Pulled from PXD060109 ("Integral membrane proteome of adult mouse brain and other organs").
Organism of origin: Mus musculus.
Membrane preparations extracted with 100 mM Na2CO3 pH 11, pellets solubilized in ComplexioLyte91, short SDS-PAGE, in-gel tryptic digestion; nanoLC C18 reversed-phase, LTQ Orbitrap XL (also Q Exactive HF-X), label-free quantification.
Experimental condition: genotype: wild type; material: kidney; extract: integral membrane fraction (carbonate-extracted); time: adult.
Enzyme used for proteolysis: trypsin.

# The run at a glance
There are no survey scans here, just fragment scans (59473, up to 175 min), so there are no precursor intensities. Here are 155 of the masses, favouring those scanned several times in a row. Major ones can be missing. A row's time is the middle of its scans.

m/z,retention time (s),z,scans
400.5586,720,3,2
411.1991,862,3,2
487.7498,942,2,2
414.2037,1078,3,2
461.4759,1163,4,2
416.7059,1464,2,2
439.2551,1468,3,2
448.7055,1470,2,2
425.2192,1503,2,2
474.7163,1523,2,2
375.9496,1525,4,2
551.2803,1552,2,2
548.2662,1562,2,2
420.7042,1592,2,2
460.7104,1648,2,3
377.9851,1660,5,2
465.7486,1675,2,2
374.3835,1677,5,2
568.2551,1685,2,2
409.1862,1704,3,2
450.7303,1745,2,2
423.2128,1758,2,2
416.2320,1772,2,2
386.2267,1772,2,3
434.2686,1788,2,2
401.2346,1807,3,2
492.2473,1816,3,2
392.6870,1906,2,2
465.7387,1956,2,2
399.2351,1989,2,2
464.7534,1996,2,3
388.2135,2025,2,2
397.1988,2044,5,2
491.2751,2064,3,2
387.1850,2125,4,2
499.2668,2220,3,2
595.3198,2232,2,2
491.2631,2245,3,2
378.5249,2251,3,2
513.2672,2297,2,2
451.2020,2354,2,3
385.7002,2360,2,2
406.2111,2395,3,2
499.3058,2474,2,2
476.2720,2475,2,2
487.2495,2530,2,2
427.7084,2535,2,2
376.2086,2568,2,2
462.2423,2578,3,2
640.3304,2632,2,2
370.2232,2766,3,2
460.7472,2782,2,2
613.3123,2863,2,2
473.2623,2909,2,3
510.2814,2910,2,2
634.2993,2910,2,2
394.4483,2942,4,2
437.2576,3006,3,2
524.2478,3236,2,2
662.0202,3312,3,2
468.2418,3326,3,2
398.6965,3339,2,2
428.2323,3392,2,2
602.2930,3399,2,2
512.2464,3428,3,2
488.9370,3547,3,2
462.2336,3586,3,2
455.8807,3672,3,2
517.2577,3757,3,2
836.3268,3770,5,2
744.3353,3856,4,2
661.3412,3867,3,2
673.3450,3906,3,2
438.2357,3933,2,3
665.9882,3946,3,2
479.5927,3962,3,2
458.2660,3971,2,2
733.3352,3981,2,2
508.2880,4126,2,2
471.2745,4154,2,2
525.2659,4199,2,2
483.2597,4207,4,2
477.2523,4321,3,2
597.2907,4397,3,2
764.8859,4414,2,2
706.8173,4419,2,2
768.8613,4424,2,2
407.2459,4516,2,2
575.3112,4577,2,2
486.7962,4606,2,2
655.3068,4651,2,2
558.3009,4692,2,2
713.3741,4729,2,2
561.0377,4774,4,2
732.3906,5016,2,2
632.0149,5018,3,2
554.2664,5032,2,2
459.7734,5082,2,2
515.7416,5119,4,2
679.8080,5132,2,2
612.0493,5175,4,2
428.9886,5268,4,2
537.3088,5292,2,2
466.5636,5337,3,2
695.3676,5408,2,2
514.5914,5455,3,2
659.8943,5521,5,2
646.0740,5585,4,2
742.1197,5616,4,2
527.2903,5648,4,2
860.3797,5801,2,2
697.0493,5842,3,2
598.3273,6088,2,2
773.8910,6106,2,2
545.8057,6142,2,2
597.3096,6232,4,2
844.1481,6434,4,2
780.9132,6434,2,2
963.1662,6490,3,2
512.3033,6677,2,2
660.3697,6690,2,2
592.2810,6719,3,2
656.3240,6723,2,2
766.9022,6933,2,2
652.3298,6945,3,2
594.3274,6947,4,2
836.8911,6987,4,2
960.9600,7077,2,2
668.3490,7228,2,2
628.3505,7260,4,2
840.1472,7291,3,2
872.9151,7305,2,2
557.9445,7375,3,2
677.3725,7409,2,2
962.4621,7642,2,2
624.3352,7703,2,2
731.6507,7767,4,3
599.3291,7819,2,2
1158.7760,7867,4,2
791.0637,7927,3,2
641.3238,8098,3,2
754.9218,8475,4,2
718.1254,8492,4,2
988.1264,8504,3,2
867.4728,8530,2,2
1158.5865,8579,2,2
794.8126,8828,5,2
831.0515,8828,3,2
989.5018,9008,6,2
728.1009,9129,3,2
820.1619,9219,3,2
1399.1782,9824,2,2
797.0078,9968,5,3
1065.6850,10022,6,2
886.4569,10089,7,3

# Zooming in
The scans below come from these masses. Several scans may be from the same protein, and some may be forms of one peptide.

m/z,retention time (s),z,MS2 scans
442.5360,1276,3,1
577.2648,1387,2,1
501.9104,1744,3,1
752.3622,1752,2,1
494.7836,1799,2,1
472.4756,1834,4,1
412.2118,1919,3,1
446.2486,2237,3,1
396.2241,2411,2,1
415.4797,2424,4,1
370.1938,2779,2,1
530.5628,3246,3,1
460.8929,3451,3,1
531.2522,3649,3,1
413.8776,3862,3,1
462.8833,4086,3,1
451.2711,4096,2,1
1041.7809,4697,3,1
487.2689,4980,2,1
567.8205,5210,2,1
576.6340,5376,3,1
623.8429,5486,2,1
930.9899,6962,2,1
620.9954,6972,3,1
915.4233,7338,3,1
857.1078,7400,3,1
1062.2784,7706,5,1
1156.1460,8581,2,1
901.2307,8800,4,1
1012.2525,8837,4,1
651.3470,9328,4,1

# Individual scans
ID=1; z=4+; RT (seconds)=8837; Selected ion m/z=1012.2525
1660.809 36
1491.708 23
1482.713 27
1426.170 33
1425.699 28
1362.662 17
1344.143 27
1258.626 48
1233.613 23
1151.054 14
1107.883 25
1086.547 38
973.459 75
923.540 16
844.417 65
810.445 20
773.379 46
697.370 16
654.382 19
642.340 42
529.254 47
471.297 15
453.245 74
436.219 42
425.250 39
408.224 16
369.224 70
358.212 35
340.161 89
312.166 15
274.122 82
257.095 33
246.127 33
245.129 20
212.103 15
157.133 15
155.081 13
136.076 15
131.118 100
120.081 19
Best match: LC(+57.02)PGGQLPFLLYGTEVHTDTNKIEEFLEAMLC(+57.02)PPR
Reliability: 0.90
Not ruled out: n/a
Source protein: Chloride intracellular channel protein 1 (Clic1, Q9Z1Q5)
Ions assigned: 120.081: F immonium, 136.076: Y immonium, 155.081: int(PG), 212.103: int(PGG), 245.129: int(PF), 246.127: a2, 274.122: b2, 340.161: int(PGGQ), 358.212: int(LPF), 369.224: y3, 453.245: int(PGGQL), 471.297: int(LPFL), 529.254: y4, 642.340: y5, 773.379: y6, 844.417: y7, 973.459: y8, 1086.547: y9, 1151.054: y19^2, 1233.613: y10, 1344.143: y23^2, 1362.662: y11, 1491.708: y12, 1660.809: y28^2

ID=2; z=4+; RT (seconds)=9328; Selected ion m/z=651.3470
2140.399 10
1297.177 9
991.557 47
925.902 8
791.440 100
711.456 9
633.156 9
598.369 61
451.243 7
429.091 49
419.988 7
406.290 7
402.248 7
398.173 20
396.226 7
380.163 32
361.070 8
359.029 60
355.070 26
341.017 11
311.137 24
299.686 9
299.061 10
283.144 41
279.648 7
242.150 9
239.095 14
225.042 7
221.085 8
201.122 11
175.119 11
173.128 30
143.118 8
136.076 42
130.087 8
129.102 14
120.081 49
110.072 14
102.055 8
Best match: no peptide assigned

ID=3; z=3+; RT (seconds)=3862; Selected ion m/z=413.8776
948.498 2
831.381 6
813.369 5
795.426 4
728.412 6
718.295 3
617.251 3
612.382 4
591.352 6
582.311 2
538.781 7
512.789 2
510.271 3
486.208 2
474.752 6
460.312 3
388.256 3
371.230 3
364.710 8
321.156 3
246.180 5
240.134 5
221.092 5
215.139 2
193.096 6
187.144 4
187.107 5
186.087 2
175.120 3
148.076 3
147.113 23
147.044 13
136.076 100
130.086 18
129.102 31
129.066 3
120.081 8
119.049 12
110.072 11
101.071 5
Best match: YGAGYHMTLVK
Reliability: 0.99
Not ruled out: n/a
Source protein: Phospholipid-transporting ATPase ABCA3 (Abca3, Q8R420)
Ions assigned: 101.071: int(GA-CO), 110.072: H immonium, 129.066: int(GA), 129.102: y1-H2O, 130.086: y1-NH3, 136.076: Y immonium, 147.113: y1, 186.087: int(GAG), 187.144: int(TL-CO), 193.096: a2, 215.139: int(TL), 221.092: b2, 246.180: y2, 364.710: y6^2, 460.312: y4, 474.752: y8^2, 510.271: y9^2, 538.781: y10^2, 591.352: y5, 728.412: y6, 948.498: y8

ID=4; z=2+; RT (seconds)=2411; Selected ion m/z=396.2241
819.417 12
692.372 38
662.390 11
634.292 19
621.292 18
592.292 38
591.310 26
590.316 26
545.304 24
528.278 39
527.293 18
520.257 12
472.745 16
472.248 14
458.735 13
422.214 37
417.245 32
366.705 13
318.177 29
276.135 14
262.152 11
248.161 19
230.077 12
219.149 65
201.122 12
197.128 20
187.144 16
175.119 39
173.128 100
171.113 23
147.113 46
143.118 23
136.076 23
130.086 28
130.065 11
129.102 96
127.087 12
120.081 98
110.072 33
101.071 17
Best match: VFQVGNK
Reliability: 0.99
Not ruled out: n/a
Source protein: Phospholipid-transporting ATPase ABCA3 (Abca3, Q8R420)
Ions assigned: 101.071: Q immonium, 120.081: F immonium, 129.102: y1-H2O, 130.086: y1-NH3, 147.113: y1, 219.149: a2, 318.177: y3, 417.245: y4, 528.278: y5-NH3, 545.304: y5, 692.372: y6

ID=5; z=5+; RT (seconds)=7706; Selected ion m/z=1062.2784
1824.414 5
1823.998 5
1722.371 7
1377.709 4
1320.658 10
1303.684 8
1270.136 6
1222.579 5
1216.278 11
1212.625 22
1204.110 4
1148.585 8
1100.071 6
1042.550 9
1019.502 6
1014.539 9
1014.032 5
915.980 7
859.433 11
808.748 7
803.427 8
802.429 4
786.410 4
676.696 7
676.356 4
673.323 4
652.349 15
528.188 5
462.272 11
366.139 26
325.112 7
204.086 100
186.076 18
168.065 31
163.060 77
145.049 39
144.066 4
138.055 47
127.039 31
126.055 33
Best match: no peptide assigned

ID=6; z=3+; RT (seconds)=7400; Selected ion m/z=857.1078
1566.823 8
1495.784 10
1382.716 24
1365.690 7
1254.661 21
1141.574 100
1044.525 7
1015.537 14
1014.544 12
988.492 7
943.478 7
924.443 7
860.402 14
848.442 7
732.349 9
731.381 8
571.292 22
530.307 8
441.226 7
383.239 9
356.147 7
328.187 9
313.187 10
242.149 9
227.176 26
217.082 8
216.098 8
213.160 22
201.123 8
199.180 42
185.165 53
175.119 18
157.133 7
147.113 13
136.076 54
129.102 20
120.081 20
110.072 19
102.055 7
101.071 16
Best match: LVDTSMDIQAIQLPALQYQHER
Reliability: 0.99
Not ruled out: n/a
Source protein: Phospholipid-transporting ATPase ABCA3 (Abca3, Q8R420)
Ions assigned: 101.071: Q immonium, 102.055: E immonium, 110.072: H immonium, 136.076: Y immonium, 175.119: y1, 185.165: a2, 213.160: b2, 217.082: int(DT), 242.149: int(IQ), 313.187: int(IQA), 328.187: b3, 441.226: y3, 571.292: y9^2, 732.349: y5, 860.402: y6, 1044.525: y8, 1141.574: y9, 1254.661: y10, 1365.690: y11-NH3, 1382.716: y11, 1566.823: y13

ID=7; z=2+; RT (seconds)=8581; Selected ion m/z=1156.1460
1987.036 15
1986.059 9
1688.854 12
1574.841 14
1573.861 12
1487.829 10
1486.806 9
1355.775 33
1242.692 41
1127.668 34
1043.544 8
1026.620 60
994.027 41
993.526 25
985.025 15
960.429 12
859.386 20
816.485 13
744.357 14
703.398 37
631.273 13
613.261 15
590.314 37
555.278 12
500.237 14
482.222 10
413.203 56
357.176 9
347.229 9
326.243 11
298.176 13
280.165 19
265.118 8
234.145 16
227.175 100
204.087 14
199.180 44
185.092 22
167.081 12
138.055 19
Best match: ILVPSLDSMLDTPLIINELSK
Reliability: 0.99
Not ruled out: n/a
Source protein: Phospholipid-transporting ATPase ABCA3 (Abca3, Q8R420)
Ions assigned: 167.081: int(PS-H2O), 185.092: int(PS), 199.180: a2, 227.175: b2, 234.145: y2, 280.165: int(PSL-H2O), 298.176: int(PSL), 326.243: b3, 347.229: y3, 357.176: int(INE), 413.203: int(PSLD), 500.237: int(PSLDS), 590.314: y5, 631.273: int(PSLDSM), 703.398: y6, 816.485: y7, 993.526: y18^2, 994.027: y18^2 M+1, 1026.620: y9, 1127.668: y10, 1242.692: y11, 1355.775: y12, 1486.806: y13, 1573.861: y14, 1986.059: y18

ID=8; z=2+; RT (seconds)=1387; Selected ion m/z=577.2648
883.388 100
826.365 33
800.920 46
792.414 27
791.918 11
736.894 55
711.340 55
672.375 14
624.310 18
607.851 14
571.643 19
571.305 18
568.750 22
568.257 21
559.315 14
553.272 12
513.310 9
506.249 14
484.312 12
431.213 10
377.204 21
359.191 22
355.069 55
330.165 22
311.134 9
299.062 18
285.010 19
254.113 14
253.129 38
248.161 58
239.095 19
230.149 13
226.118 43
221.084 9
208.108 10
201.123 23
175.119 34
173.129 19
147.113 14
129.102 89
Best match: (+27.99)-NKGDSAYNTR
Reliability: 0.85
Not ruled out: n/a
Source protein: Integrin alpha-1 (Itga1, Q3V3R4)
Ions assigned: 175.119: y1, 253.129: b2-H2O, 254.113: b2-NH3, 311.134: b3-NH3, 506.249: y9^2, 553.272: y4, 568.257: precursor-H2O^2, 568.750: precursor-NH3^2, 624.310: y5, 711.340: y6, 826.365: y7, 883.388: y8

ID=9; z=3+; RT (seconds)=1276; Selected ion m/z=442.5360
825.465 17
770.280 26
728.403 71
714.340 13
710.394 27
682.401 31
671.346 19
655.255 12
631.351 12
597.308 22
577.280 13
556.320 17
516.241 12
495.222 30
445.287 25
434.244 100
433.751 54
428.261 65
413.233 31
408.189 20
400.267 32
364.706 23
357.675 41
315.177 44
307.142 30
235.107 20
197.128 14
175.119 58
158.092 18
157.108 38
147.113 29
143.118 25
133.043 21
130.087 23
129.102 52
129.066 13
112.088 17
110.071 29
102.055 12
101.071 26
Best match: RGTIQDC(+57.02)STC(+57.02)K
Reliability: 0.99
Not ruled out: n/a
Source protein: Integrin alpha-1 (Itga1, Q3V3R4)
Ions assigned: 101.071: Q immonium, 112.088: R-NH3 immonium, 129.102: y1-H2O, 130.087: y1-NH3, 133.043: C(cam) immonium, 147.113: y1, 158.092: b3^2, 307.142: y2, 315.177: b3, 400.267: a4, 408.189: y3, 428.261: b4, 495.222: y4, 556.320: b5, 655.255: y5, 671.346: b6, 770.280: y6

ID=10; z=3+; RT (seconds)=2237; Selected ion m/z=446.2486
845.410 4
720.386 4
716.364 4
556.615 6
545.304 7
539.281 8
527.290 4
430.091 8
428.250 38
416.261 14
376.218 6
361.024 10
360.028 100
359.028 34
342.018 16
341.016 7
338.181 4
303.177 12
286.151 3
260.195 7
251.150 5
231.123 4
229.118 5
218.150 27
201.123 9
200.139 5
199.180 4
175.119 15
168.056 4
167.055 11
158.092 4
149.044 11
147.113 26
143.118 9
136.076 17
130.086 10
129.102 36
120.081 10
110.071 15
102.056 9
Best match: LKHLEGNELQR
Reliability: 0.98
Not ruled out: n/a
Source protein: Alpha-(1,6)-fucosyltransferase (Fut8, Q9WTS2)
Ions assigned: 102.056: E immonium, 110.071: H immonium, 158.092: y1-NH3, 175.119: y1, 286.151: y2-NH3, 303.177: y2, 416.261: y3, 527.290: y4-H2O, 545.304: y4, 716.364: y6, 845.410: y7

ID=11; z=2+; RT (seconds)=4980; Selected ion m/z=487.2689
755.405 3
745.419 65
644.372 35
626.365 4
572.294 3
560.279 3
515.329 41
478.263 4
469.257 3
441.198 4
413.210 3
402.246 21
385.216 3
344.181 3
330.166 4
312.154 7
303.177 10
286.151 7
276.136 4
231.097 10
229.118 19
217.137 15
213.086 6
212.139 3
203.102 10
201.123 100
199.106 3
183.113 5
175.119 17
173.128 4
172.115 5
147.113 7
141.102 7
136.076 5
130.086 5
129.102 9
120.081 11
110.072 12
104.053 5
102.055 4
Best match: DLTELVQR
Reliability: 0.99
Not ruled out: n/a
Source protein: Alpha-(1,6)-fucosyltransferase (Fut8, Q9WTS2)
Ions assigned: 102.055: E immonium, 175.119: y1, 201.123: a2, 203.102: int(TE-CO), 213.086: int(TE-H2O), 229.118: b2, 231.097: int(TE), 286.151: y2-NH3, 303.177: y2, 312.154: b3-H2O, 330.166: b3, 344.181: int(LTE), 385.216: y3-NH3, 402.246: y3, 441.198: b4-H2O, 478.263: precursor-H2O^2, 515.329: y4, 572.294: b5, 626.365: y5-H2O, 644.372: y5, 745.419: y6

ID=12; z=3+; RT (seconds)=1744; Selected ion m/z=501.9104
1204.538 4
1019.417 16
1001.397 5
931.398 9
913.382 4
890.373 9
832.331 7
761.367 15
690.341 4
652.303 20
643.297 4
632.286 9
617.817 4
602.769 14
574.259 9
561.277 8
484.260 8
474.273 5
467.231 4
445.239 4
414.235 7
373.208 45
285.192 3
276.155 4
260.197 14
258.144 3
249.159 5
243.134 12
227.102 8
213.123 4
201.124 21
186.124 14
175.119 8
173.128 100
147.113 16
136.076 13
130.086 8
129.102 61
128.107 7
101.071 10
Best match: TVVGKEEEGSDPEK
Reliability: 0.99
Not ruled out: n/a
Source protein: Phospholipid-transporting ATPase ABCA3 (Abca3, Q8R420)
Ions assigned: 129.102: y1-H2O, 130.086: y1-NH3, 147.113: y1, 173.128: a2, 186.124: int(GK), 201.124: b2, 227.102: int(PE), 258.144: y2-H2O, 276.155: y2, 285.192: int(VGK), 373.208: y3, 414.235: int(VGKE), 574.259: y10^2, 602.769: y11^2, 632.286: y6, 643.297: y12-H2O^2, 652.303: y12^2, 890.373: y8, 1001.397: y9-H2O, 1019.417: y9, 1204.538: y11

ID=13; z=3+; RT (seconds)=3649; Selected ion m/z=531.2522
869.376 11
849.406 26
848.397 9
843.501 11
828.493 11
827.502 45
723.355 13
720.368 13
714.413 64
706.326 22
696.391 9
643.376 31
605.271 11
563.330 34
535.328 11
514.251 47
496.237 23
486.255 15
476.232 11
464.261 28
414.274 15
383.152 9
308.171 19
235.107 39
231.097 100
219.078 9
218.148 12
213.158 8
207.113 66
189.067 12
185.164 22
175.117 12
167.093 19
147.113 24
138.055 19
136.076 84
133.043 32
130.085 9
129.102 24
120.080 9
Best match: no confident match

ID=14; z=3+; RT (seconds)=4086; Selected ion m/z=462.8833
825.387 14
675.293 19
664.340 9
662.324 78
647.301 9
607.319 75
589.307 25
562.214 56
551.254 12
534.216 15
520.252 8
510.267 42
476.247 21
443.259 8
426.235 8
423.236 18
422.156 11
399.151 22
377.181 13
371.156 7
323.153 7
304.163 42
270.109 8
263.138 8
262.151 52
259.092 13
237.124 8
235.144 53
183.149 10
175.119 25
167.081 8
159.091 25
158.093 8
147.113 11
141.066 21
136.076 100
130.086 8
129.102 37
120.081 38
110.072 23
Best match: unassigned

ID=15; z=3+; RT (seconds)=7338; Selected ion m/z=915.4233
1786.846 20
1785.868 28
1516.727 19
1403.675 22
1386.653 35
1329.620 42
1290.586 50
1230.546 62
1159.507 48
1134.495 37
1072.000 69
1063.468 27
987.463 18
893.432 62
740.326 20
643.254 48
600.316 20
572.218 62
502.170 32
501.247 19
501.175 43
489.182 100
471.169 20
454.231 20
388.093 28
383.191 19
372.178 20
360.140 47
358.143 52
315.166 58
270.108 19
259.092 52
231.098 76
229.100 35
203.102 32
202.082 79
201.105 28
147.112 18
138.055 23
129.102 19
Best match: TEEEIPMEPGDIIGVAGNHWDGYSK
Reliability: 0.99
Not ruled out: n/a
Source protein: Alpha-(1,6)-fucosyltransferase (Fut8, Q9WTS2)
Ions assigned: 129.102: y1-H2O, 147.112: y1, 201.105: int(PM-CO), 203.102: a2, 229.100: int(PM), 231.098: b2, 259.092: int(EE), 270.108: int(PGD), 358.143: int(PME), 360.140: b3, 372.178: int(EEI), 383.191: int(PGDI), 454.231: y4, 471.169: b4-H2O, 489.182: b4, 893.432: y17^2, 1063.468: y9, 1072.000: y20^2, 1134.495: y10, 1290.586: y12, 1386.653: y13-NH3, 1403.675: y13, 1785.868: y17
Looks chimeric with: SNIWVAGDAAC(+57.02)FYDIK/2 at m/z 915.43, with 202.082: b2, 315.166: b3, 501.247: b4, 600.316: b5, 987.463: y8, 1159.507: y10, 1230.546: y11, 1329.620: y12

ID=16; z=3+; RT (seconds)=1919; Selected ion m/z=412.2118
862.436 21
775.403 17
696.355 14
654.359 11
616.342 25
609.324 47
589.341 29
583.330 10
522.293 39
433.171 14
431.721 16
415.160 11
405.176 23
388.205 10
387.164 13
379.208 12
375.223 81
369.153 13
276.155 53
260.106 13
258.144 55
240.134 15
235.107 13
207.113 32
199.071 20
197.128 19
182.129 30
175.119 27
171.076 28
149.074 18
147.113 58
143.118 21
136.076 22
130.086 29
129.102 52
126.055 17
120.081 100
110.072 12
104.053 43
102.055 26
Best match: unknown

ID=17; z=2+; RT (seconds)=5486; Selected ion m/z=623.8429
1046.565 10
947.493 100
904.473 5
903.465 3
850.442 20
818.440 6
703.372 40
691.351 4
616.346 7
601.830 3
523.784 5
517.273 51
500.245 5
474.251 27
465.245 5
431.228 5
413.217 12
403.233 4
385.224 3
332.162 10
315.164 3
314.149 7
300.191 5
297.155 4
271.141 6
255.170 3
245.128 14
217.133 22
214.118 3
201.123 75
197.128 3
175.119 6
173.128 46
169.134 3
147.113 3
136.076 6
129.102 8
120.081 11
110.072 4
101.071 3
Best match: TVVPFSVPGTSR
Reliability: 0.99
Not ruled out: n/a
Source protein: Phospholipid-transporting ATPase ABCA3 (Abca3, Q8R420)
Ions assigned: 120.081: F immonium, 169.134: int(VP-CO), 173.128: a2, 175.119: y1, 197.128: int(VP), 201.123: b2, 245.128: y2-NH3, 300.191: b3, 314.149: int(PFS-H2O), 332.162: int(PFS), 431.228: int(VPFS), 465.245: y9-H2O^2, 474.251: y9^2, 500.245: y5-NH3, 517.273: y5, 523.784: y10^2, 616.346: y6, 703.372: y7, 850.442: y8, 947.493: y9, 1046.565: y10

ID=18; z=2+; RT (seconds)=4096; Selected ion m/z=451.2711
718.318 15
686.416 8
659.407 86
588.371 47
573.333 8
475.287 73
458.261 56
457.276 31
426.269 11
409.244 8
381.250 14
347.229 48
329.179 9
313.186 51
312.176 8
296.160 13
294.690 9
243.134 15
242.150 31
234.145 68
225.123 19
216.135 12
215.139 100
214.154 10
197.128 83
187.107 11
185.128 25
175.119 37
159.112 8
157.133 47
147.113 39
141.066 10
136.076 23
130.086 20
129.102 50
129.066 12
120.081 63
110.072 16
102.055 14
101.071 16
Best match: ELAIQISK
Reliability: 0.99
Not ruled out: n/a
Source protein: Integrin alpha-1 (Itga1, Q3V3R4)
Ions assigned: 101.071: Q immonium, 102.055: a1, 129.102: y1-H2O, 130.086: y1-NH3, 147.113: y1, 157.133: int(LA-CO), 185.128: int(LA), 214.154: int(IQ-CO), 215.139: a2, 216.135: y2-H2O, 225.123: b2-H2O, 234.145: y2, 242.150: int(IQ), 243.134: b2, 294.690: y5^2, 296.160: b3-H2O, 313.186: int(AIQ), 329.179: int(QIS), 347.229: y3, 409.244: b4-H2O, 426.269: int(LAIQ), 457.276: y4-H2O, 458.261: y4-NH3, 475.287: y4, 588.371: y5, 659.407: y6

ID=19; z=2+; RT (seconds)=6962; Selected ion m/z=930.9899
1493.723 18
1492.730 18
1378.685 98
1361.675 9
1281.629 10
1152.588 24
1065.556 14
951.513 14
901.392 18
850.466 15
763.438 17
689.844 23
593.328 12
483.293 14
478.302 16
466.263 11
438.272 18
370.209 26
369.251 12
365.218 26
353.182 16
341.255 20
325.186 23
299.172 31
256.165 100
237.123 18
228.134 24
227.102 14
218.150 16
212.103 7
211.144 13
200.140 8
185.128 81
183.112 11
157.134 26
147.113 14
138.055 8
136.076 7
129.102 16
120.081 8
Best match: LAALNPESNTSGLDIFAK
Reliability: 0.99
Not ruled out: n/a
Source protein: Chloride intracellular channel protein 1 (Clic1, Q9Z1Q5)
Ions assigned: 120.081: F immonium, 129.102: y1-H2O, 147.113: y1, 157.134: a2, 185.128: b2, 200.140: y2-H2O, 212.103: int(NP), 218.150: y2, 227.102: int(PE), 228.134: int(LN), 256.165: b3, 299.172: int(ALN), 325.186: int(LNP), 341.255: a4, 365.218: y3, 369.251: b4, 370.209: int(AALN), 466.263: b5-NH3, 478.302: y4, 483.293: b5, 593.328: y5, 689.844: y13^2, 763.438: y7, 850.466: y8, 951.513: y9, 1065.556: y10, 1152.588: y11, 1281.629: y12, 1378.685: y13, 1492.730: y14, 1493.723: y14 M+1

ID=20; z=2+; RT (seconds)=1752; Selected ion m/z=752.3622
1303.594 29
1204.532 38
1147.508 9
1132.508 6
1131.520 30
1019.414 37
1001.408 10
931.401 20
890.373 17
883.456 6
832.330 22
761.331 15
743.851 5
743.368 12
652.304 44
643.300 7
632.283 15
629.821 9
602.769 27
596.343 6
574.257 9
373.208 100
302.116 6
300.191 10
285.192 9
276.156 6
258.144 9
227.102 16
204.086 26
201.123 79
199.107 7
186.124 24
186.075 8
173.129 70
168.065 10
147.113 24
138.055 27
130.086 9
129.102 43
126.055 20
The same neutral mass as scan 12, in a different charge state and at about the same time. The peaks in common include that scan's y3, y6, y8, y9, y10^2, y11, y11^2 and y12^2.
Best match: TVVGKEEEGSDPEK
Reliability: 0.99
Not ruled out: n/a
Source protein: Phospholipid-transporting ATPase ABCA3 (Abca3, Q8R420)
Ions assigned: 129.102: y1-H2O, 130.086: y1-NH3, 147.113: y1, 173.129: a2, 186.124: int(GK), 199.107: int(PE-CO), 201.123: b2, 227.102: int(PE), 258.144: y2-H2O, 276.156: y2, 285.192: int(VGK), 300.191: b3, 373.208: y3, 574.257: y10^2, 596.343: b6-H2O, 602.769: y11^2, 632.283: y6, 643.300: y12-H2O^2, 652.304: y12^2, 743.851: precursor-NH3^2, 761.331: y7, 890.373: y8, 1001.408: y9-H2O, 1019.414: y9, 1131.520: b11, 1147.508: y10, 1204.532: y11, 1303.594: y12

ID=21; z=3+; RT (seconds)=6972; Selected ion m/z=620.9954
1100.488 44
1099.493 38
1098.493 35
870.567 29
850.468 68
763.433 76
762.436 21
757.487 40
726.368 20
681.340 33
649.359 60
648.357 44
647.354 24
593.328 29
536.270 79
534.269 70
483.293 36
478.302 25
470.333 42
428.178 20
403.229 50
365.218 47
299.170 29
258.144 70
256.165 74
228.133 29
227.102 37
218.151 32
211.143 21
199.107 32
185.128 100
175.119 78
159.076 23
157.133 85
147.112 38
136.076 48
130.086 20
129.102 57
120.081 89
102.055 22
The same neutral mass as scan 19, in a different charge state and at about the same time. Recurring here: that scan's b5, y1, y2, y3, y4, y5, y7 and y8.
Best match: LAALNPESNTSGLDIFAK
Reliability: 0.99
Not ruled out: n/a
Source protein: Chloride intracellular channel protein 1 (Clic1, Q9Z1Q5)
Ions assigned: 102.055: E immonium, 120.081: F immonium, 129.102: y1-H2O, 130.086: y1-NH3, 147.112: y1, 157.133: a2, 185.128: b2, 199.107: int(PE-CO), 218.151: y2, 227.102: int(PE), 228.133: int(LN), 256.165: b3, 299.170: int(ALN), 365.218: y3, 428.178: int(NPES), 478.302: y4, 483.293: b5, 593.328: y5, 763.433: y7, 850.468: y8
Looks chimeric with: SAVIISSLPLIK/2 at m/z 620.90, with 159.076: b2, 258.144: b3, 470.333: y4, 757.487: y7, 870.567: y8

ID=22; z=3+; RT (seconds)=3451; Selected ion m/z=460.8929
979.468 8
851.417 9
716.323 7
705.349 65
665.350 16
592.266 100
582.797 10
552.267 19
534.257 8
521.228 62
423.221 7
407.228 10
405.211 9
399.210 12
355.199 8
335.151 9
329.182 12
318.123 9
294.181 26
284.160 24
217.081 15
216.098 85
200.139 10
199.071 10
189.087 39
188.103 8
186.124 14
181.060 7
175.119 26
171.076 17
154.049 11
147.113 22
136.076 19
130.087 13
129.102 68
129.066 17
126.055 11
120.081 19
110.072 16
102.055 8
Best match: SEGKQDALEEFK
Reliability: 0.99
Not ruled out: n/a
Source protein: Phospholipid-transporting ATPase ABCA3 (Abca3, Q8R420)
Ions assigned: 102.055: E immonium, 120.081: F immonium, 129.102: y1-H2O, 130.087: y1-NH3, 147.113: y1, 189.087: a2, 199.071: b2-H2O, 217.081: b2, 294.181: y2, 405.211: y3-H2O, 423.221: y3, 534.257: y4-H2O, 552.267: y4, 582.797: y10^2, 665.350: y5, 716.323: b7, 851.417: y7, 979.468: y8
Looks chimeric with: TNIAWC(+57.02)R/2 at m/z 460.72, with 175.119: y1, 216.098: b2, 329.182: b3, 335.151: y2, 521.228: y3, 592.266: y4, 705.349: y5

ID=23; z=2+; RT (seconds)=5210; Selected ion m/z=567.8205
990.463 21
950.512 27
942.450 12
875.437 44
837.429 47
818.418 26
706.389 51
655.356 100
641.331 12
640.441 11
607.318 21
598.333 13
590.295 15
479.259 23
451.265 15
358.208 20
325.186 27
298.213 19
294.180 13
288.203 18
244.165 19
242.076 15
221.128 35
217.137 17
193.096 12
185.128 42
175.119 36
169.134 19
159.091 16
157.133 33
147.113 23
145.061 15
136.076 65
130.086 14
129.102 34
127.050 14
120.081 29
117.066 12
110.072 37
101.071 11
Best match: LAIMVQGQFK
Reliability: 0.99
Not ruled out: n/a
Source protein: Phospholipid-transporting ATPase ABCA3 (Abca3, Q8R420) (or a close relative)
Ions assigned: 101.071: Q immonium, 120.081: F immonium, 129.102: y1-H2O, 130.086: y1-NH3, 147.113: y1, 157.133: a2, 185.128: b2, 294.180: y2, 298.213: b3, 479.259: y4, 590.295: y5-NH3, 607.318: y5, 706.389: y6, 837.429: y7, 950.512: y8

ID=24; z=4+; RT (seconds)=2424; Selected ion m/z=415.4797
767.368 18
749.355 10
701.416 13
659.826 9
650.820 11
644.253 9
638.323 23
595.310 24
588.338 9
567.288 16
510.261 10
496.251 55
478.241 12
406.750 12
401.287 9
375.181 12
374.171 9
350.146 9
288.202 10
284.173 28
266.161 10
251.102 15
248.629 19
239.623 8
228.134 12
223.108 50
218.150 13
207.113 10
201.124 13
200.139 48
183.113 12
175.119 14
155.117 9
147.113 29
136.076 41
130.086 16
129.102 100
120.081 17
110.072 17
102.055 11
Best match: unknown

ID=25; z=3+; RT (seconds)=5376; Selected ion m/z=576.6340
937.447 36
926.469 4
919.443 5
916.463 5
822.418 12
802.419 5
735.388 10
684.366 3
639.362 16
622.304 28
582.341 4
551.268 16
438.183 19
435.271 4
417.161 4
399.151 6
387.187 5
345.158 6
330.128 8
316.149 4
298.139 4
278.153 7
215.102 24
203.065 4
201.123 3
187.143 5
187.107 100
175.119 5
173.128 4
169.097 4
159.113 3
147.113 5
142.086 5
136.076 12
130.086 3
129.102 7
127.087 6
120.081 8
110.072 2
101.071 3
Best match: unassigned
Several fragments fit a peptide of similar m/z: DVDSLALC(+57.02)MK/2 at m/z 576.28, with 147.113: y1, 215.102: b2, 278.153: y2, 330.128: b3, 417.161: b4, 438.183: y3, 551.268: y4, 622.304: y5, 735.388: y6, 822.418: y7, 937.447: y8

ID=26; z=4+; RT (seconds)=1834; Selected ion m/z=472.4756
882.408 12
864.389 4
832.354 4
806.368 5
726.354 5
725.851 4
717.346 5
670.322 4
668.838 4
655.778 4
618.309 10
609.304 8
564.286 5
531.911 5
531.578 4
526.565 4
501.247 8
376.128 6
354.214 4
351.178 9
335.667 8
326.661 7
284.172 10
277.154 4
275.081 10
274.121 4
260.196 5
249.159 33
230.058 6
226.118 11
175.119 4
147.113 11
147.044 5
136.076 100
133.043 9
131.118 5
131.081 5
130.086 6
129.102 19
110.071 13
Best match: no reliable match

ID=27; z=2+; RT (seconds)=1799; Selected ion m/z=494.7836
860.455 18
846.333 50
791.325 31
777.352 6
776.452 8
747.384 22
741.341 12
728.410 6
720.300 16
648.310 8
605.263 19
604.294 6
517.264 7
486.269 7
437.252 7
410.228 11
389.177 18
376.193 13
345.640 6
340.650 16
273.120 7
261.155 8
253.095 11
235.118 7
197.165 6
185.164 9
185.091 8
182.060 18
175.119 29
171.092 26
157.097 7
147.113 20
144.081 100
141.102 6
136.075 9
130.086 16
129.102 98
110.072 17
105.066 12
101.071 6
Best match: KLVC(+57.02)NINK
Reliability: 0.90
Not ruled out: n/a
Source protein: Alpha-(1,6)-fucosyltransferase (Fut8, Q9WTS2)
Ions assigned: 129.102: y1-H2O, 130.086: y1-NH3, 147.113: y1, 261.155: y2, 486.269: precursor-NH3^2, 648.310: y5, 728.410: b6, 747.384: y6, 860.455: y7

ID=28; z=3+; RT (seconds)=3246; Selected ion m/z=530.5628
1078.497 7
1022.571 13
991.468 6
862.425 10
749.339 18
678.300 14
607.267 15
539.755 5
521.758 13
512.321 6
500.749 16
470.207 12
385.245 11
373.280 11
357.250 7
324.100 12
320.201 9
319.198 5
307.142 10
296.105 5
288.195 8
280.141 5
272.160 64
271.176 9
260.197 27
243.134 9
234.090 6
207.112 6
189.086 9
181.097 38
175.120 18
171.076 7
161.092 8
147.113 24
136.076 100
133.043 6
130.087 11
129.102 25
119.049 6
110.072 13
Best match: YC(+57.02)TSSELAAHYC(+57.02)K
Reliability: 0.99
Not ruled out: n/a
Source protein: Phospholipid-transporting ATPase ABCA3 (Abca3, Q8R420)
Ions assigned: 110.072: H immonium, 129.102: y1-H2O, 130.087: y1-NH3, 133.043: C(cam) immonium, 136.076: Y immonium, 147.113: y1, 161.092: int(TS-CO), 171.076: int(TS-H2O), 189.086: int(TS), 243.134: int(EL), 280.141: int(AAH), 296.105: a2, 307.142: y2, 324.100: b2, 470.207: y3, 539.755: y9^2, 607.267: y4, 678.300: y5, 749.339: y6, 862.425: y7, 991.468: y8, 1078.497: y9

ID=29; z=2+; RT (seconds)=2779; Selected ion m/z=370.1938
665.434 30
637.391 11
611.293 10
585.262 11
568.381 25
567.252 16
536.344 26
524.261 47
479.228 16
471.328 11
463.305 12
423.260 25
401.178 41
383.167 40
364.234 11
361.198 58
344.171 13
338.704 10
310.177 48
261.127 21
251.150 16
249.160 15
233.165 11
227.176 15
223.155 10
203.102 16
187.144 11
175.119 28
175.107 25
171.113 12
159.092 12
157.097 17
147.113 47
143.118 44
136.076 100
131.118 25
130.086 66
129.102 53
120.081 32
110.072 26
Best match: FLSGGMK
Reliability: 0.85
Not ruled out: n/a
Source protein: Phospholipid-transporting ATPase ABCA3 (Abca3, Q8R420) (or a close relative)
Ions assigned: 120.081: F immonium, 129.102: y1-H2O, 130.086: y1-NH3, 147.113: y1, 233.165: a2, 261.127: y2-NH3, 479.228: y5
Looks chimeric with: ERDPSYWR/3 at m/z 370.18, with 175.119: y1, 361.198: y2, 401.178: b3, 524.261: y3, 585.262: b5, 611.293: y4

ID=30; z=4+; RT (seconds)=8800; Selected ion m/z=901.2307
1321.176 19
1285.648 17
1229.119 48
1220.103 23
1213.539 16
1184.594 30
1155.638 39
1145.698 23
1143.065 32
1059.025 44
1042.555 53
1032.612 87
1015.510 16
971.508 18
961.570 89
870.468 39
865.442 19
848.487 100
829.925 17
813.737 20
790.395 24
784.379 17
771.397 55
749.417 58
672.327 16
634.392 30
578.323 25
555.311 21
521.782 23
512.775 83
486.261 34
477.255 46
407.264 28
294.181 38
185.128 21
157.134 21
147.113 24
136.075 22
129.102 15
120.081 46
Best match: DRGELTVVTALFNNQAYHSPATALAIVDNLLFK
Reliability: 0.99
Not ruled out: n/a
Source protein: Phospholipid-transporting ATPase ABCA3 (Abca3, Q8R420)
Ions assigned: 120.081: F immonium, 129.102: y1-H2O, 136.075: Y immonium, 147.113: y1, 157.134: int(AL-CO), 185.128: int(AL), 294.181: y2, 407.264: y3, 477.255: b9-H2O^2, 486.261: b9^2, 512.775: b10-H2O^2, 521.782: b10^2, 578.323: b11^2, 634.392: y5, 672.327: b6, 749.417: y6, 771.397: b7, 829.925: b15^2, 848.487: y7, 865.442: b16^2, 870.468: b8, 961.570: y8, 971.508: b9, 1015.510: b18^2, 1032.612: y9, 1042.555: b10, 1059.025: b19^2, 1143.065: b21^2, 1145.698: y10, 1155.638: b11, 1184.594: b22-H2O^2, 1220.103: b23-H2O^2, 1229.119: b23^2, 1285.648: b24^2, 1321.176: b25^2

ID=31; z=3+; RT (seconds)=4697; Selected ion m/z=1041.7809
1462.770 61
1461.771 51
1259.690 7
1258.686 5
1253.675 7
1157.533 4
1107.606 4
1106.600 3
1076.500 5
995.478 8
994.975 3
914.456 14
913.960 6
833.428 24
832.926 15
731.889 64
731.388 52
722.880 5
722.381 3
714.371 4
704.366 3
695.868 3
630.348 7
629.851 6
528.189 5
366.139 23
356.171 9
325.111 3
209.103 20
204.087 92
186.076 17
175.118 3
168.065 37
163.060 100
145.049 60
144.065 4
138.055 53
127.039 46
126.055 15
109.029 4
Best match: AHFSSLN(+1864.63)LTIR
Reliability: 0.90
Not ruled out: n/a
Source protein: Integrin alpha-1 (Itga1, Q3V3R4)
Ions assigned: 138.055: HexNAc fragment, 144.065: HexNAc fragment, 168.065: HexNAc-2H2O, 175.118: y1, 186.076: HexNAc-H2O, 204.087: HexNAc, 209.103: b2, 356.171: b3, 366.139: HexHexNAc, 528.189: Hex2HexNAc, 629.851: Y0^2, 630.348: Y0^2 M+1, 731.388: Y1^2, 731.889: Y1^2 M+1, 832.926: Y2^2, 833.428: Y2^2 M+1, 913.960: Y3^2, 994.975: Y4^2, 1258.686: Y0, 1259.690: Y0 M+1, 1461.771: Y1, 1462.770: Y1 M+1

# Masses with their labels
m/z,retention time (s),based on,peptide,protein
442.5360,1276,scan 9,RGTIQDC(+57.02)STC(+57.02)K,Itga1
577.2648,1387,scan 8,(+27.99)-NKGDSAYNTR,Itga1
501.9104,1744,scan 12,TVVGKEEEGSDPEK,Abca3
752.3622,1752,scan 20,TVVGKEEEGSDPEK,Abca3
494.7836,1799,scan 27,KLVC(+57.02)NINK,Fut8
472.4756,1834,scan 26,unknown,-
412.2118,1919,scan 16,unknown,-
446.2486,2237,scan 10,LKHLEGNELQR,Fut8
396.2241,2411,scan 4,VFQVGNK,Abca3
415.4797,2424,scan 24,unknown,-
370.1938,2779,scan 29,FLSGGMK,Abca3 (or a close relative)
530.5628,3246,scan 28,YC(+57.02)TSSELAAHYC(+57.02)K,Abca3
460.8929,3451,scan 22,SEGKQDALEEFK,Abca3
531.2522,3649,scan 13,unknown,-
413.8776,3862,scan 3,YGAGYHMTLVK,Abca3
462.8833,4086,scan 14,unknown,-
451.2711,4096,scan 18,ELAIQISK,Itga1
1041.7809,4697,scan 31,AHFSSLN(+1864.63)LTIR,Itga1
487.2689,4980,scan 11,DLTELVQR,Fut8
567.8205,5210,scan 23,LAIMVQGQFK,Abca3 (or a close relative)
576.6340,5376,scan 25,unknown,-
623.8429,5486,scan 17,TVVPFSVPGTSR,Abca3
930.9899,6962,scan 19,LAALNPESNTSGLDIFAK,Clic1
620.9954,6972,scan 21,LAALNPESNTSGLDIFAK,Clic1
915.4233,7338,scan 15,TEEEIPMEPGDIIGVAGNHWDGYSK,Fut8
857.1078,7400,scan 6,LVDTSMDIQAIQLPALQYQHER,Abca3
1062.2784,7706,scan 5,unknown,-
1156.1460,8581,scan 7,ILVPSLDSMLDTPLIINELSK,Abca3
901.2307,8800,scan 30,DRGELTVVTALFNNQAYHSPATALAIVDNLLFK,Abca3
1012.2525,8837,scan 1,LC(+57.02)PGGQLPFLLYGTEVHTDTNKIEEFLEAMLC(+57.02)PPR,Clic1
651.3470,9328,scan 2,unknown,-

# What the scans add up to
- Scans 1, 19 and 21: 2 peptides of Chloride intracellular channel protein 1 (Clic1, Q9Z1Q5). These scans cover residues 58-92 and 96-113 of its 241 residues.
- Scans 3, 4, 6, 7, 12, 17, 20, 22, 23, 28, 29 and 30: 11 peptides of Phospholipid-transporting ATPase ABCA3 (Abca3, Q8R420). These scans cover residues 499-512, 538-544, 664-670, 754-764, 842-863, 966-977, 1031-1063, 1273-1285, 1368-1388, 1584-1593 and 1617-1628 of its 1704 residues. 2 of the peptides could also come from a close relative.
- Scans 8, 9, 18 and 31: 4 peptides of Integrin alpha-1 (Itga1, Q3V3R4). These scans cover residues 846-855, 1056-1066, 1096-1106 and 1126-1133 of its 1179 residues.
- Scans 10, 11, 15 and 27: 4 peptides of Alpha-(1,6)-fucosyltransferase (Fut8, Q9WTS2). These scans cover residues 137-147, 186-193, 209-216 and 517-541 of its 575 residues.